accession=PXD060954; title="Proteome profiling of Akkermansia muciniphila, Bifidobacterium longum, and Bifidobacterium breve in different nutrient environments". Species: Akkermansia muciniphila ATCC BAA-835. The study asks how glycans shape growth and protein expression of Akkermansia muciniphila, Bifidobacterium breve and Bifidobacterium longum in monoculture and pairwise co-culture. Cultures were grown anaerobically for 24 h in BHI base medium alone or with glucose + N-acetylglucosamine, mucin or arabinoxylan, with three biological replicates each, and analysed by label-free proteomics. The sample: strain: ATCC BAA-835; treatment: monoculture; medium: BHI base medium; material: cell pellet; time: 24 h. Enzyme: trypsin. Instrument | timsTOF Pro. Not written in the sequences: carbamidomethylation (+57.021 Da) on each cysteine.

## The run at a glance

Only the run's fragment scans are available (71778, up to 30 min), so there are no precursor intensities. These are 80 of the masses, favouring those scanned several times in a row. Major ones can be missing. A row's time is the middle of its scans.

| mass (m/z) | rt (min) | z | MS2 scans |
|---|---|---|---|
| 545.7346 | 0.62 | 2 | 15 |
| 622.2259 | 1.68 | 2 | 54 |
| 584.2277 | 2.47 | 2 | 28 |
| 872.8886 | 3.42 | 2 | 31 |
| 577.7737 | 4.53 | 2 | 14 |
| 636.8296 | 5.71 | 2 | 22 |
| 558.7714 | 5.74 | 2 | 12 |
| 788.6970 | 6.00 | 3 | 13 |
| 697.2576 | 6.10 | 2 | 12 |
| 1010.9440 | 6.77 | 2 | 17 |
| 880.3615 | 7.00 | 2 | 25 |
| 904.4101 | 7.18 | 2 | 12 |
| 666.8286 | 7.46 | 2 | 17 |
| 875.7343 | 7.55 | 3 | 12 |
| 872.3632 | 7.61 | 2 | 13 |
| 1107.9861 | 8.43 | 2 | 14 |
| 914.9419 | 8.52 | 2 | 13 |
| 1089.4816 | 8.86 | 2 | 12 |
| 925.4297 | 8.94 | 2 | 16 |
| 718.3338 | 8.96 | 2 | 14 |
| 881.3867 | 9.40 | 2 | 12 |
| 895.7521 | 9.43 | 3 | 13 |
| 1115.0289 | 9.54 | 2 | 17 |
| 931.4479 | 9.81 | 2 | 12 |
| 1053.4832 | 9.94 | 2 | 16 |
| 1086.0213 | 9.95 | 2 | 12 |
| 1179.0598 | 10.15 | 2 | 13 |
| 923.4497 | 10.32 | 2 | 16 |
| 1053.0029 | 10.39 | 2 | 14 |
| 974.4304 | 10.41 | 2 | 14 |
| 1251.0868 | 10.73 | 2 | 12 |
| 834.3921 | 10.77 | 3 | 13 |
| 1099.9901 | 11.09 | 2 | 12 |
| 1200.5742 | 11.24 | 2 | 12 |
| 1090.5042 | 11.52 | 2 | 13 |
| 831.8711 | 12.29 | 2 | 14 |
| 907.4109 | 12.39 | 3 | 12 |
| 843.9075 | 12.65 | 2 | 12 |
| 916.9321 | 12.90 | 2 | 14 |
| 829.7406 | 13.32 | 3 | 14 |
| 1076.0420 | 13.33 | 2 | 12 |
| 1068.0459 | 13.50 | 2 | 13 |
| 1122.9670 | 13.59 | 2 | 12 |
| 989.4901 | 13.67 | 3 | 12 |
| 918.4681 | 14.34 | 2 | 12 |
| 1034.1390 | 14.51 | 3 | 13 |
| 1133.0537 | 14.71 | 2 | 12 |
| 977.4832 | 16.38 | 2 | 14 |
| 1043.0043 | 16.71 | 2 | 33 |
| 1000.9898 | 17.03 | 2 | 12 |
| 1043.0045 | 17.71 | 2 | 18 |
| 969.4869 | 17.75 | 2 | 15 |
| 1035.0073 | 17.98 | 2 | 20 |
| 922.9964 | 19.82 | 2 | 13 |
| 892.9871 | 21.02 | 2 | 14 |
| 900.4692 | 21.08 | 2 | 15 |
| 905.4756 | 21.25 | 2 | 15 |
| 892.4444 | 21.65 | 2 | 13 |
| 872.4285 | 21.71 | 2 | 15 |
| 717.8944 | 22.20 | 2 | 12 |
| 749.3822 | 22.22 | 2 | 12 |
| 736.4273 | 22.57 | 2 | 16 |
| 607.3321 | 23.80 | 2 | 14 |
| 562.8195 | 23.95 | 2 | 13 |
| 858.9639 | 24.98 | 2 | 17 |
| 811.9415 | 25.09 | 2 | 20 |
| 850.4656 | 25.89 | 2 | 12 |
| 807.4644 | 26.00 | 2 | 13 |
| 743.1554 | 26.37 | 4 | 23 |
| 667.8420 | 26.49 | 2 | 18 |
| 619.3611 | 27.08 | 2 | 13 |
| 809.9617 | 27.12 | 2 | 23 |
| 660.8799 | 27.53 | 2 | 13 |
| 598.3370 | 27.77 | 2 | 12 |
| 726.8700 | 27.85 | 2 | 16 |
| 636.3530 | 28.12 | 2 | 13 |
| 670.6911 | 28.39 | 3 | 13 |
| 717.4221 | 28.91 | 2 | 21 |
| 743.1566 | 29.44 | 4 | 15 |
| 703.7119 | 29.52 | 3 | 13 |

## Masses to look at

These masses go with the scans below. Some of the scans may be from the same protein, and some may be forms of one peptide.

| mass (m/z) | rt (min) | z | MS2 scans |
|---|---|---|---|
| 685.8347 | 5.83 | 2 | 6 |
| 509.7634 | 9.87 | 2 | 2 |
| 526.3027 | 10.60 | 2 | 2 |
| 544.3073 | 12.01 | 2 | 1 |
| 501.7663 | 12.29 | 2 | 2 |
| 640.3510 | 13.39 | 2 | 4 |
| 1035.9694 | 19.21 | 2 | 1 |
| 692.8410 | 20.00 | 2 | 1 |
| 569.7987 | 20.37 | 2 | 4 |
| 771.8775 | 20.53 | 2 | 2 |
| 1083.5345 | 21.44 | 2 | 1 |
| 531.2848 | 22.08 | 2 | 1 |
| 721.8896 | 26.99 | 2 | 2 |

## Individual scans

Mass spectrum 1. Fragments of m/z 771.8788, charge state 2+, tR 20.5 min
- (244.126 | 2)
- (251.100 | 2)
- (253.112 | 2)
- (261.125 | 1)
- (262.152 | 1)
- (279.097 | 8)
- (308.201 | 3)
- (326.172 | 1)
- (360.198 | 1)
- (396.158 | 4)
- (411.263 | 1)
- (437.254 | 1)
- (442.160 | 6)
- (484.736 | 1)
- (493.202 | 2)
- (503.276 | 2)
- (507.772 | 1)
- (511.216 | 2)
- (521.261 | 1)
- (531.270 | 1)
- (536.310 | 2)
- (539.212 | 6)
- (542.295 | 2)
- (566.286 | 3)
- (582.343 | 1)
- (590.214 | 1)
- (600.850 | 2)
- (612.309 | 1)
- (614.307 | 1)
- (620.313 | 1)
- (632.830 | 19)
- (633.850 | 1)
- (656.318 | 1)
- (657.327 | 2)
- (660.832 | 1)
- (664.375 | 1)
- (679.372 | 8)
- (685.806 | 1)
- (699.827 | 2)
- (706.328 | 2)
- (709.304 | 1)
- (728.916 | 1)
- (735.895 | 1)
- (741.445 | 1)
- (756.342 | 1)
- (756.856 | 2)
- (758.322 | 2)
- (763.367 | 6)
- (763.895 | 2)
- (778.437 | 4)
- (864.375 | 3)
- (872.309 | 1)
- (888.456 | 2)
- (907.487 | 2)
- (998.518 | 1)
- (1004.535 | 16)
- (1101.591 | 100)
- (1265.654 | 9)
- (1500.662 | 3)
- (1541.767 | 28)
Peptide matches: {"YDYPPEVLEYVR": 0.99}
Source protein: NUDIX hydrolase (Amuc_2021, B2UP60)
Annotated peaks:
1101.591: y9
632.830: y10 2+
1004.535: y8
279.097: b2
679.372: y5
539.212: b4
763.367: prec-NH3 2+
442.160: b3
778.437: y6
864.375: b7
566.286: y4
251.100: a2
907.487: y7
542.295: y9-H2O 2+
511.216: a4
536.310: int. PPEVL
437.254: y3
326.172: int. PEV

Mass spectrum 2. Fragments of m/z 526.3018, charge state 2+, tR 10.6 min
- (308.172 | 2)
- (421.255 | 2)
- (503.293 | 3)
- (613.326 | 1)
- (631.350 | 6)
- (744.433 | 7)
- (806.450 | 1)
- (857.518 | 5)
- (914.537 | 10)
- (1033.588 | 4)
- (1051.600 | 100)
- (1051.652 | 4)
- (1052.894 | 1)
Peptide matches: {"HGLIQSAVAR": 0.99}
Source protein: Ribosome-binding factor A (rbfA, B2UQQ2)
Annotated peaks:
1051.600: prec
914.537: y9
744.433: y7
631.350: y6
857.518: y8
503.293: y5
308.172: b3
421.255: b4
806.450: b8

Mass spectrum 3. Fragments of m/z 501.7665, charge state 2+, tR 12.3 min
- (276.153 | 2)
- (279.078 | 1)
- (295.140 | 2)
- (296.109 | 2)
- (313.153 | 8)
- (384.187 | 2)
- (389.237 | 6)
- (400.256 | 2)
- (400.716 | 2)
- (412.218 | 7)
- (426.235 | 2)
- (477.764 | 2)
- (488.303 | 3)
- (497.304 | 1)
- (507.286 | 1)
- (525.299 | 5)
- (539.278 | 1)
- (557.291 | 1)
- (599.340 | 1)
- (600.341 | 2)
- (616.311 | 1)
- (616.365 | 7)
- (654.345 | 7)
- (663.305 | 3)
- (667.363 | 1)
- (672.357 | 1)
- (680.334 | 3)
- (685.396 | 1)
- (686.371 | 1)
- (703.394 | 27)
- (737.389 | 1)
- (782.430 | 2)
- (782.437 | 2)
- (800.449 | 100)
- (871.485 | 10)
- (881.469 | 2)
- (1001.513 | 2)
Peptide matches: {"MAPSQVLEK": 0.99}
Source protein: Ribosome-binding factor A (rbfA, B2UQQ2)
Annotated peaks:
800.449: y7
703.394: y6
871.485: y8
654.345: int. PSQVLE
616.365: y5
412.218: int. PSQV
389.237: y3
525.299: int. PSQVL
488.303: y4
276.153: y2
782.437: y7-H2O
384.187: int. APSQ
599.340: y5-NH3
685.396: y6-H2O
686.371: y6-NH3

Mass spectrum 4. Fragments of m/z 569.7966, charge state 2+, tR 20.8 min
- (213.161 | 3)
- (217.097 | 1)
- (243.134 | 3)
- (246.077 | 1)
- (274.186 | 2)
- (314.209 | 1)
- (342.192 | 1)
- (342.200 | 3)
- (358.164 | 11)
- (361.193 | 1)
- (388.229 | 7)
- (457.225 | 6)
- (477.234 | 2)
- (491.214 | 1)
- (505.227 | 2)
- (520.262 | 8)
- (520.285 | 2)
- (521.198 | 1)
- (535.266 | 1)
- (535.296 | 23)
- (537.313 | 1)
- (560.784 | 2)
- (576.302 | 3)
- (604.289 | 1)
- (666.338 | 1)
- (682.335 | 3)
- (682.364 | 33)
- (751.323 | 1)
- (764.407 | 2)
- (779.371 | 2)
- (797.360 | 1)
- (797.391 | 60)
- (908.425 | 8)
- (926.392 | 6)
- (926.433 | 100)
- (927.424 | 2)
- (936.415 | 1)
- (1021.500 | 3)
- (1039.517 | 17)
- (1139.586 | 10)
Peptide matches: {"VLEDFFNVR": 0.99}
Source protein: NUDIX hydrolase (Amuc_2021, B2UP60)
Annotated peaks:
926.433: y7
797.391: y6
682.364: y5
535.296: y4
1039.517: y8
908.425: y7-H2O
520.262: y8 2+
388.229: y3
457.225: b4
342.200: b3
213.161: b2
576.302: a5
1021.500: y8-H2O
243.134: int. LE
560.784: prec-H2O 2+
274.186: y2
505.227: int. LEDF
604.289: b5
314.209: a3

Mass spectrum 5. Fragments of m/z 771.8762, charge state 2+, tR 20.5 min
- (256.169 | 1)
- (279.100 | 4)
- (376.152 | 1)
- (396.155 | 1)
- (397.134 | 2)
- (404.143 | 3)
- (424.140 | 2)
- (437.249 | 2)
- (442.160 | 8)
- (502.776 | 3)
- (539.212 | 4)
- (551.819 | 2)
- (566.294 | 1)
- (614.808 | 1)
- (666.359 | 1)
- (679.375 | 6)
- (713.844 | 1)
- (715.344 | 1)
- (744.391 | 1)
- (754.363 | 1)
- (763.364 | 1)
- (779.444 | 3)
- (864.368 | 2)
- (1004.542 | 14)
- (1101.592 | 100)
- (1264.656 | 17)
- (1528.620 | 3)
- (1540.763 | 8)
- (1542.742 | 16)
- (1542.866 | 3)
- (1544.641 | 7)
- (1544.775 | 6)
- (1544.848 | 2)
Same precursor as scan 1 and at about the same time. The peaks in common include that scan's b3, b4, b7, y3, y4, y5, y8 and y9.
Peptide matches: {"YDYPPEVLEYVR": 0.99}
Source protein: NUDIX hydrolase (Amuc_2021, B2UP60)
Annotated peaks:
1101.592: y9
1264.656: y10
1542.742: prec
1004.542: y8
442.160: b3
679.375: y5
539.212: b4
279.100: b2
502.776: y8 2+
864.368: b7
437.249: y3
763.364: prec-NH3 2+
566.294: y4
376.152: int. DYP

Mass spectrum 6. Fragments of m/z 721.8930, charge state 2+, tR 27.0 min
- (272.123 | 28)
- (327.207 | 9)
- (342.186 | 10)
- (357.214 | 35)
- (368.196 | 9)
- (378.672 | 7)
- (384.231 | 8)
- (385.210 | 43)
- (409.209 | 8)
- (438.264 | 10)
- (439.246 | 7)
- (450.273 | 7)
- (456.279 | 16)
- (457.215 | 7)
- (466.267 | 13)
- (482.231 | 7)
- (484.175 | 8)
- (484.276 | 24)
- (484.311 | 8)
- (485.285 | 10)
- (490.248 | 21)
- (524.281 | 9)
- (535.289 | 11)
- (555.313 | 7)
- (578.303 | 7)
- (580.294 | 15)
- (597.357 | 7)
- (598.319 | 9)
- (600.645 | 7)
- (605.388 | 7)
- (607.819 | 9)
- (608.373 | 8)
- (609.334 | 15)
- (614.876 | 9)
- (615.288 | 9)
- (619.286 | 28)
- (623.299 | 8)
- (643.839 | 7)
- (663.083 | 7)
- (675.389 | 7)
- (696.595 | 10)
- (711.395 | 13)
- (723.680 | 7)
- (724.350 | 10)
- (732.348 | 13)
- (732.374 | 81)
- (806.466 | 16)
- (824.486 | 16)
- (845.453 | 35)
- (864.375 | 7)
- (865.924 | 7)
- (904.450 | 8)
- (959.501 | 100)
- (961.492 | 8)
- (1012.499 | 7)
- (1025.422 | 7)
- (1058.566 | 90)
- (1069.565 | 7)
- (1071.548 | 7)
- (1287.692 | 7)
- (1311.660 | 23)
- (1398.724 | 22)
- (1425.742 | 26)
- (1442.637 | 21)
Peptide matches: {"GVDLVNLLEDIDK": 0.90}
Source protein: Ribosome-binding factor A (rbfA, B2UQQ2)
Annotated peaks:
959.501: y8
1058.566: y9
732.374: y6
385.210: b4
357.214: y3-H2O
845.453: y7
272.123: b3
619.286: y5
484.276: b5
490.248: y4
456.279: a5
806.466: b8-H2O
824.486: b8
711.395: b7
466.267: b5-H2O
598.319: b6
643.839: y11 2+

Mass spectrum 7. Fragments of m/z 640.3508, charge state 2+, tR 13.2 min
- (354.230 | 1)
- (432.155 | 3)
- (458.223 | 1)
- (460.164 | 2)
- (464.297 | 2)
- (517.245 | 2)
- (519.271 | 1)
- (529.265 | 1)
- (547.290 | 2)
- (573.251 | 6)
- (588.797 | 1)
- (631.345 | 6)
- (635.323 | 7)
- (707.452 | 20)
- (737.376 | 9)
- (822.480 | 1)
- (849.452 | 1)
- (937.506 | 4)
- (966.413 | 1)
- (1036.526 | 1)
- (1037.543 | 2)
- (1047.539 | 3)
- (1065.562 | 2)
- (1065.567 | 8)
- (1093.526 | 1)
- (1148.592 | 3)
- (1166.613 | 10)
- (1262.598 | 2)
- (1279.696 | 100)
Peptide matches: not identified

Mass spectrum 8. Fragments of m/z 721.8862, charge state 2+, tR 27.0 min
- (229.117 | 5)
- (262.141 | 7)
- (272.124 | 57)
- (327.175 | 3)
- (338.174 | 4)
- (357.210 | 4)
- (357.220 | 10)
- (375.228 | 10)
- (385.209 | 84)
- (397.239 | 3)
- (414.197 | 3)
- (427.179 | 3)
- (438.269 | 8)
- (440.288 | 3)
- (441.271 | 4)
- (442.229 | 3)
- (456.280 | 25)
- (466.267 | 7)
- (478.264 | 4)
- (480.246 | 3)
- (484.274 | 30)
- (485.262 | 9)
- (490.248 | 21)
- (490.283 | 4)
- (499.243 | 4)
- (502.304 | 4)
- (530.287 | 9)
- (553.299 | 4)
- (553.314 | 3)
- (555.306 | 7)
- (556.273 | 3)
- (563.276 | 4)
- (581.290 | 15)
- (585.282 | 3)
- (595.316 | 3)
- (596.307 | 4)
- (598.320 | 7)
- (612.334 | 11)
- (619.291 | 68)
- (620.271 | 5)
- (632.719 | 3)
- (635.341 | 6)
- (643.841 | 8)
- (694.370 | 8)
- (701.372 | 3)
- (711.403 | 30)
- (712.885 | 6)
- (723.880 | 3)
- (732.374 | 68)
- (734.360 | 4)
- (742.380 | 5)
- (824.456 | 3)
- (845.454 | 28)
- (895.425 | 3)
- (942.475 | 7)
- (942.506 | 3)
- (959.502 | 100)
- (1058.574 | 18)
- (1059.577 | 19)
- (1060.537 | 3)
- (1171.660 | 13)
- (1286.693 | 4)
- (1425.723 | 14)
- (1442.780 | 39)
The same precursor as scan 6 and at about the same time. Recurring here: that scan's b7, y4, y5, y6, y7, y8, y9 and y11 2+.
Peptide matches: {"GVDLVNLLEDIDK": 0.99}
Source protein: Ribosome-binding factor A (rbfA, B2UQQ2)
Annotated peaks:
959.502: y8
385.209: b4
732.374: y6
619.291: y5
272.124: b3
1442.780: prec
711.403: b7
484.274: b5
845.454: y7
456.280: a5
490.248: y4
1059.577: y9 iso1
1058.574: y9
581.290: b6-NH3
1171.660: y10
375.228: y3
643.841: y11 2+
694.370: b7-NH3
598.320: b6
466.267: b5-H2O
262.141: y2
942.475: y8-NH3
712.885: prec-H2O 2+
635.341: y11-NH3 2+
229.117: int. DL
357.210: y3-H2O
1286.693: y11
442.229: int. DLVN
440.288: int. LVNL
480.246: y8 2+

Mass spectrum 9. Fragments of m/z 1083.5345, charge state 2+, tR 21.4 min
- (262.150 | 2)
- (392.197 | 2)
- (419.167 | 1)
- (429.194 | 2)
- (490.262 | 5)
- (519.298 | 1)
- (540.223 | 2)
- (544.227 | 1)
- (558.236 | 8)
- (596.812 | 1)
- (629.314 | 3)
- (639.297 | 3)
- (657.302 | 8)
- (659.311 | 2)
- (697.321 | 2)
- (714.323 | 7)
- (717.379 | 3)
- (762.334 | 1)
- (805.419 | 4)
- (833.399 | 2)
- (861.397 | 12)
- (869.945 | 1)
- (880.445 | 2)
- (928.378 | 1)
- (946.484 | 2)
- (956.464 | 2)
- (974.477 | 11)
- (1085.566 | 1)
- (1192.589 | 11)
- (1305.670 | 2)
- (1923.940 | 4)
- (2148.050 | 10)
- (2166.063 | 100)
Peptide matches: {"EIGEEVGFLPSQYNIVESR": 0.99}
Source protein: NUDIX hydrolase (Amuc_2021, B2UP60)
Annotated peaks:
2166.063: prec
861.397: b8
974.477: b9
1192.589: y10
657.302: b6
558.236: b5
714.323: b7
490.262: y4
1923.940: y17
629.314: a6
639.297: b6-H2O
717.379: y6
429.194: b4
946.484: a9
956.464: b9-H2O
880.445: y7
540.223: b5-H2O
262.150: y2
1305.670: y11
833.399: a8

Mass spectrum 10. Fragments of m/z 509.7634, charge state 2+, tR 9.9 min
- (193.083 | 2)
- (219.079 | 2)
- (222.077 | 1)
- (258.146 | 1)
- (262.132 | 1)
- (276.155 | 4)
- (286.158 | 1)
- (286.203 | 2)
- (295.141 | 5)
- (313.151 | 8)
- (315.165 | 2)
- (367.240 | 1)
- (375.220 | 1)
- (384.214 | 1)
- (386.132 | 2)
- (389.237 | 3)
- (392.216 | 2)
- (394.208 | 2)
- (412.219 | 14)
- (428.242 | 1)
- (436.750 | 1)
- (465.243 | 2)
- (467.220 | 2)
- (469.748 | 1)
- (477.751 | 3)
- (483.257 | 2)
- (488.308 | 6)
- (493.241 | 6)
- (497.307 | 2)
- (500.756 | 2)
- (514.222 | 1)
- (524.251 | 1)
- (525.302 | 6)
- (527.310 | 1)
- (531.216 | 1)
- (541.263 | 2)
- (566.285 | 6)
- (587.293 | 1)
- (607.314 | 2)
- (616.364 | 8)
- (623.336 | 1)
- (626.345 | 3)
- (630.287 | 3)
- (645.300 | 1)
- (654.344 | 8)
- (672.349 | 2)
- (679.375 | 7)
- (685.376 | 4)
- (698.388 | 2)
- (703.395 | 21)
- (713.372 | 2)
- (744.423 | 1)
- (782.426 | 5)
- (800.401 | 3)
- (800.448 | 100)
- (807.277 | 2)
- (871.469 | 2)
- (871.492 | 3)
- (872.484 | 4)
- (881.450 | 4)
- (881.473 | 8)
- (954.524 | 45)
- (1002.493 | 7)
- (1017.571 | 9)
Compared with scan 3, this peptide measures about 15.99 Da heavier. Shared peaks include scan 3's y2, y3, y4, y5, y6, y7 and y8.
Peptide matches: {"M[+15.9949]APSQVLEK": 0.99}
Source protein: Ribosome-binding factor A (rbfA, B2UQQ2)
Annotated peaks:
800.448: y7
703.395: y6
412.219: int. PSQV
313.151: int. PSQ
654.344: int. PSQVLE
616.364: y5
679.375: b7-CH4SO
488.308: y4
525.302: int. PSQVL
295.141: int. PSQ-H2O
782.426: y7-H2O
685.376: y6-H2O
276.155: y2
389.237: y3
630.287: b6
871.492: y8
315.165: int. SQV
219.079: b2
467.220: b5-CH4SO
392.216: y7-NH3 2+
500.756: prec-H2O 2+
531.216: b5
258.146: y2-H2O

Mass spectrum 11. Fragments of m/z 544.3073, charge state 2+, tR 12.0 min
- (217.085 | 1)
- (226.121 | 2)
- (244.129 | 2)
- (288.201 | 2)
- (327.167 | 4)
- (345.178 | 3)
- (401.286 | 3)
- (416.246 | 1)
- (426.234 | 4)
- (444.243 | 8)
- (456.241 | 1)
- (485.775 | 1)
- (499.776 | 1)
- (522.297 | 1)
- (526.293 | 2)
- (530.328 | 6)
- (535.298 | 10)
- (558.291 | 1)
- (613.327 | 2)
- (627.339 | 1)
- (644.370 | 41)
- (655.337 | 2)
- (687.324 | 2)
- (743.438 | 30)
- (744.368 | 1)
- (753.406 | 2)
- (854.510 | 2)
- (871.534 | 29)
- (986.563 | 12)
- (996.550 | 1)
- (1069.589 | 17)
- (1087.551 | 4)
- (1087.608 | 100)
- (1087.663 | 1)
Peptide matches: {"TDKVNELLR": 0.99}
Source protein: Ribosome-binding factor A (rbfA, B2UQQ2)
Annotated peaks:
1087.608: prec
644.370: y5
743.438: y6
871.534: y7
986.563: y8
535.298: prec-H2O 2+
444.243: b4
530.328: y4
426.234: b4-H2O
327.167: b3-H2O
345.178: b3
401.286: y3
854.510: y7-NH3
288.201: y2
244.129: int. DK
687.324: b6
217.085: b2
627.339: y5-NH3
456.241: int. VNEL
558.291: b5
416.246: a4

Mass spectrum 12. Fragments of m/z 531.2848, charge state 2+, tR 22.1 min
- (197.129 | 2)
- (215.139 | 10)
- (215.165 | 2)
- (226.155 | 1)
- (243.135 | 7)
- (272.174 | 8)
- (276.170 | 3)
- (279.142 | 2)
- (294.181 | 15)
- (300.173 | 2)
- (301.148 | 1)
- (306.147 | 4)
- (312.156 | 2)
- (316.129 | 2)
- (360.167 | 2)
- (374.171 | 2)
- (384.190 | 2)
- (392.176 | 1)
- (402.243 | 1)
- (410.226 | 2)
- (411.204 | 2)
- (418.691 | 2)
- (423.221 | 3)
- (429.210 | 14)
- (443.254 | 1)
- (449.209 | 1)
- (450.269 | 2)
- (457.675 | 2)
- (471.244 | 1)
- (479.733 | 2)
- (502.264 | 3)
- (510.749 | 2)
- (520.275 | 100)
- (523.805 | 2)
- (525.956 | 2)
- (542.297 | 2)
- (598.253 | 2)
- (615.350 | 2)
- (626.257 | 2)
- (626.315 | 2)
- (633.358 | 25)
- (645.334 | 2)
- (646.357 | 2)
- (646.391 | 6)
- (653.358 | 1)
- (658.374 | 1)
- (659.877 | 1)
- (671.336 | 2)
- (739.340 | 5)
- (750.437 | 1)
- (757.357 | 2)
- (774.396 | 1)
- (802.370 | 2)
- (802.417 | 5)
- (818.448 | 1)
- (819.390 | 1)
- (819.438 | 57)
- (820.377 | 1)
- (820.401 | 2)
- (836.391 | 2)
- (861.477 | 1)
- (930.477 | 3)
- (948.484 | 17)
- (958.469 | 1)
Peptide matches: {"LEWLPEFK": 0.99}
Source protein: NUDIX hydrolase (Amuc_2021, B2UP60)
Annotated peaks:
520.275: y4
819.438: y6
633.358: y5
948.484: y7
294.181: y2
429.210: b3
215.139: a2
272.174: int. WL-CO
243.135: b2
802.417: y6-NH3
423.221: y3
502.264: y4-H2O
930.477: y7-H2O
276.170: y2-H2O
615.350: y5-H2O
410.226: y6 2+
316.129: int. EW
411.204: b3-H2O
300.173: int. WL
542.297: b4
374.171: int. PEF

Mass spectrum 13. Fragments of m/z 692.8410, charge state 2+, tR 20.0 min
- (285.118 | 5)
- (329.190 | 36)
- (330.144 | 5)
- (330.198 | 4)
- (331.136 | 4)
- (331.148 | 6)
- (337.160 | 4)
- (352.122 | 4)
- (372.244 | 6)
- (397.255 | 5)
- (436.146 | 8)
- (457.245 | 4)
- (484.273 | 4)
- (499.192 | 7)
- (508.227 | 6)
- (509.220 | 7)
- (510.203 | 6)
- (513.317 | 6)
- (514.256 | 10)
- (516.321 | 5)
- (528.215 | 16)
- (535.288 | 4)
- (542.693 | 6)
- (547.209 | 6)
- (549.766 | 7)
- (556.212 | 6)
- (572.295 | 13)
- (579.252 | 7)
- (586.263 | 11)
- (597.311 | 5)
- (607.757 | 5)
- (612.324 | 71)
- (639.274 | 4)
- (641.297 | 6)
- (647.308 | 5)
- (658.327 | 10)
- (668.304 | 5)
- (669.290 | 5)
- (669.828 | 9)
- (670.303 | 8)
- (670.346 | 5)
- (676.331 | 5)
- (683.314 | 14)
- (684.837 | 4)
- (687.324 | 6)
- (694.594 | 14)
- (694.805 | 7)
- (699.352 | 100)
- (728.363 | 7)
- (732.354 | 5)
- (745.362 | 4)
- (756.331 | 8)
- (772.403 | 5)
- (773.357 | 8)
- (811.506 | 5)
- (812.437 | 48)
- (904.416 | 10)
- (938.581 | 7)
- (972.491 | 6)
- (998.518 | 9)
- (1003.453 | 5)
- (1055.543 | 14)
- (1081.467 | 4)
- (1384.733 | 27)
Peptide matches: {"GNASGWLSPWPGR": 0.99}
Source protein: Beta-ketoacyl synthase (Amuc_1392, B2UKU3)
Annotated peaks:
699.352: y6
612.324: y5
812.437: y7
329.190: y3
1055.543: y9
998.518: y8
756.331: b8-NH3
773.357: b8
556.212: b6-NH3
668.304: b7-H2O
669.290: b7-NH3
330.144: b4
745.362: a8

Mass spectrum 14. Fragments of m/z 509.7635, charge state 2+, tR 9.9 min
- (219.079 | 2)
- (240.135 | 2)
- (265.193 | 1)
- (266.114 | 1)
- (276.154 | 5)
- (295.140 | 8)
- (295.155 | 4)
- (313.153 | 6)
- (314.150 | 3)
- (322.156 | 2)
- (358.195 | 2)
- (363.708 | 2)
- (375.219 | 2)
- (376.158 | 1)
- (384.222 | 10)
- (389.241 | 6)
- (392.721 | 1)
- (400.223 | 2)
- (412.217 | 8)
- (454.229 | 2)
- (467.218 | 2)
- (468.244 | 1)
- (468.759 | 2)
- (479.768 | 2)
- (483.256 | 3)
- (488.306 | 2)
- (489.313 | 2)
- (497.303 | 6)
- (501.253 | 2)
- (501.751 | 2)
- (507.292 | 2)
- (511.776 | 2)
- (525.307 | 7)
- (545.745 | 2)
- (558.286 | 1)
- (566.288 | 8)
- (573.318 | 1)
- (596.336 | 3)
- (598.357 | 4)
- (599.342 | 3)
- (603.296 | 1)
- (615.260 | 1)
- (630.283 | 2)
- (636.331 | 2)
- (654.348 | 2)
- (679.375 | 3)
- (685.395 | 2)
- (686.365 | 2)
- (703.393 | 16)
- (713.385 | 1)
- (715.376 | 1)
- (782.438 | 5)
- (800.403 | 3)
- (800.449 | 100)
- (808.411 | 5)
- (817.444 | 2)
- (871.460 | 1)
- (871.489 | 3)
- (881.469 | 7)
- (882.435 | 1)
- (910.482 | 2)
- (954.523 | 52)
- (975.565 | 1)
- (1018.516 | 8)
The same precursor as scan 10 and at about the same time. Recurring here: scan 10's b2, b6, y2, y3, y4, y6, y7 and y8.
Peptide matches: {"M[+15.9949]APSQVLEK": 0.99}
Source protein: Ribosome-binding factor A (rbfA, B2UQQ2)
Annotated peaks:
800.449: y7
703.393: y6
412.217: int. PSQV
1018.516: prec
566.288: b6-CH4SO
389.241: y3
782.438: y7-H2O
808.411: b8-CH4SO
276.154: y2
598.357: y5-H2O
871.489: y8
679.375: b7-CH4SO
599.342: y5-NH3
501.751: prec-NH3 2+ iso1
630.283: b6
488.306: y4
501.253: prec-NH3 2+
686.365: y6-NH3
685.395: y6-H2O
219.079: b2

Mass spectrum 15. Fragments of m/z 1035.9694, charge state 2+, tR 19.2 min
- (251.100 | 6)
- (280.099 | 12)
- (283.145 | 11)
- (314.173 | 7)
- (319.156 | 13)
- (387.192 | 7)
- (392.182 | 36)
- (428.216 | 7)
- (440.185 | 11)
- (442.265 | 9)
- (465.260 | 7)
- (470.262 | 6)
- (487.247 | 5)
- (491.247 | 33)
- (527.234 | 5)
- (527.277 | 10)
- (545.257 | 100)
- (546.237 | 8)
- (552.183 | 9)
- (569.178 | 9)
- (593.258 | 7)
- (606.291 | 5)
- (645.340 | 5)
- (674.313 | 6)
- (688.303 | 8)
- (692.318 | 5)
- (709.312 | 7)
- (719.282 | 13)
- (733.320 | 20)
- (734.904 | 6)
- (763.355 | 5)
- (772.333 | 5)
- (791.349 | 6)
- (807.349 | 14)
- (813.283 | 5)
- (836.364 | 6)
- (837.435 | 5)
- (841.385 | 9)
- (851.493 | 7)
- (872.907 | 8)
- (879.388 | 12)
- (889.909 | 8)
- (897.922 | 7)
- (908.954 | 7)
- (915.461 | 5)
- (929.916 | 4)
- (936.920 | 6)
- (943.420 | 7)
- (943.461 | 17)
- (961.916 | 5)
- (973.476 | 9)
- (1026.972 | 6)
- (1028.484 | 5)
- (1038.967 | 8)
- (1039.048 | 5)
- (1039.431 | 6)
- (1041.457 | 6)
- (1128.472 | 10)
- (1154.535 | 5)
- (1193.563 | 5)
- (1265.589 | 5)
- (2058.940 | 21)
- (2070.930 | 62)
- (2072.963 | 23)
Peptide matches: {"DYLVNSDAYSPLGMPEDGK": 0.99}
Source protein: Beta-ketoacyl synthase (Amuc_1392, B2UKU3)
Annotated peaks:
545.257: y5
2070.930: prec
392.182: b3
491.247: b4
733.320: y7
943.461: y9
807.349: b7
319.156: y3
1128.472: b10
1026.972: prec-H2O 2+
251.100: a2
674.313: b6-H2O
1041.457: b9
1193.563: y11
692.318: b6

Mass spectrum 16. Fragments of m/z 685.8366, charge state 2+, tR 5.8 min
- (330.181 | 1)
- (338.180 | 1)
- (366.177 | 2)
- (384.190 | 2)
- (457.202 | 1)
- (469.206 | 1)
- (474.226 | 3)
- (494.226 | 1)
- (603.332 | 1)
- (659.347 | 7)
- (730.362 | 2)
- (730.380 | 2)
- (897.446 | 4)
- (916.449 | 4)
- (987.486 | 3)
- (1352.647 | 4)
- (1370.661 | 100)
Peptide matches: unknown

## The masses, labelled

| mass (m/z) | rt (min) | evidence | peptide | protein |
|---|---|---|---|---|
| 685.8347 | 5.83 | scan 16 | unlabelled | - |
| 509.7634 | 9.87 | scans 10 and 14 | M[+15.9949]APSQVLEK | rbfA |
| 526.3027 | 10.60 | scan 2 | HGLIQSAVAR | rbfA |
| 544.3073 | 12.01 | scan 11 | TDKVNELLR | rbfA |
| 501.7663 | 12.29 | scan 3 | MAPSQVLEK | rbfA |
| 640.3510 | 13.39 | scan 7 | unlabelled | - |
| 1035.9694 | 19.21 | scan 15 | DYLVNSDAYSPLGMPEDGK | Beta-ketoacyl synthase (B2UKU3) |
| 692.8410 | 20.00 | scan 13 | GNASGWLSPWPGR | Beta-ketoacyl synthase (B2UKU3) |
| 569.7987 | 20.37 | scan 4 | VLEDFFNVR | NUDIX hydrolase (B2UP60) |
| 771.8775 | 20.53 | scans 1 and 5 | YDYPPEVLEYVR | NUDIX hydrolase (B2UP60) |
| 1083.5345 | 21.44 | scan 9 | EIGEEVGFLPSQYNIVESR | NUDIX hydrolase (B2UP60) |
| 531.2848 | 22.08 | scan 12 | LEWLPEFK | NUDIX hydrolase (B2UP60) |
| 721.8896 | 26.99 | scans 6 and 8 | GVDLVNLLEDIDK | rbfA |

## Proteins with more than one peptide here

- Scans 1, 4, 5, 9 and 12: 4 peptides of NUDIX hydrolase (Amuc_2021, B2UP60). These scans cover residues 52-70, 75-86, 132-139 and 146-154 of its 158 residues.
- Scans 2, 3, 6, 8, 10, 11 and 14: 4 peptides of Ribosome-binding factor A (rbfA, B2UQQ2). These scans cover residues 5-13, 55-63, 68-77 and 98-110 of its 125 residues.
- Scans 13 and 15: 2 peptides of Beta-ketoacyl synthase (Amuc_1392, B2UKU3). These scans cover residues 110-122 and 243-261 of its 390 residues.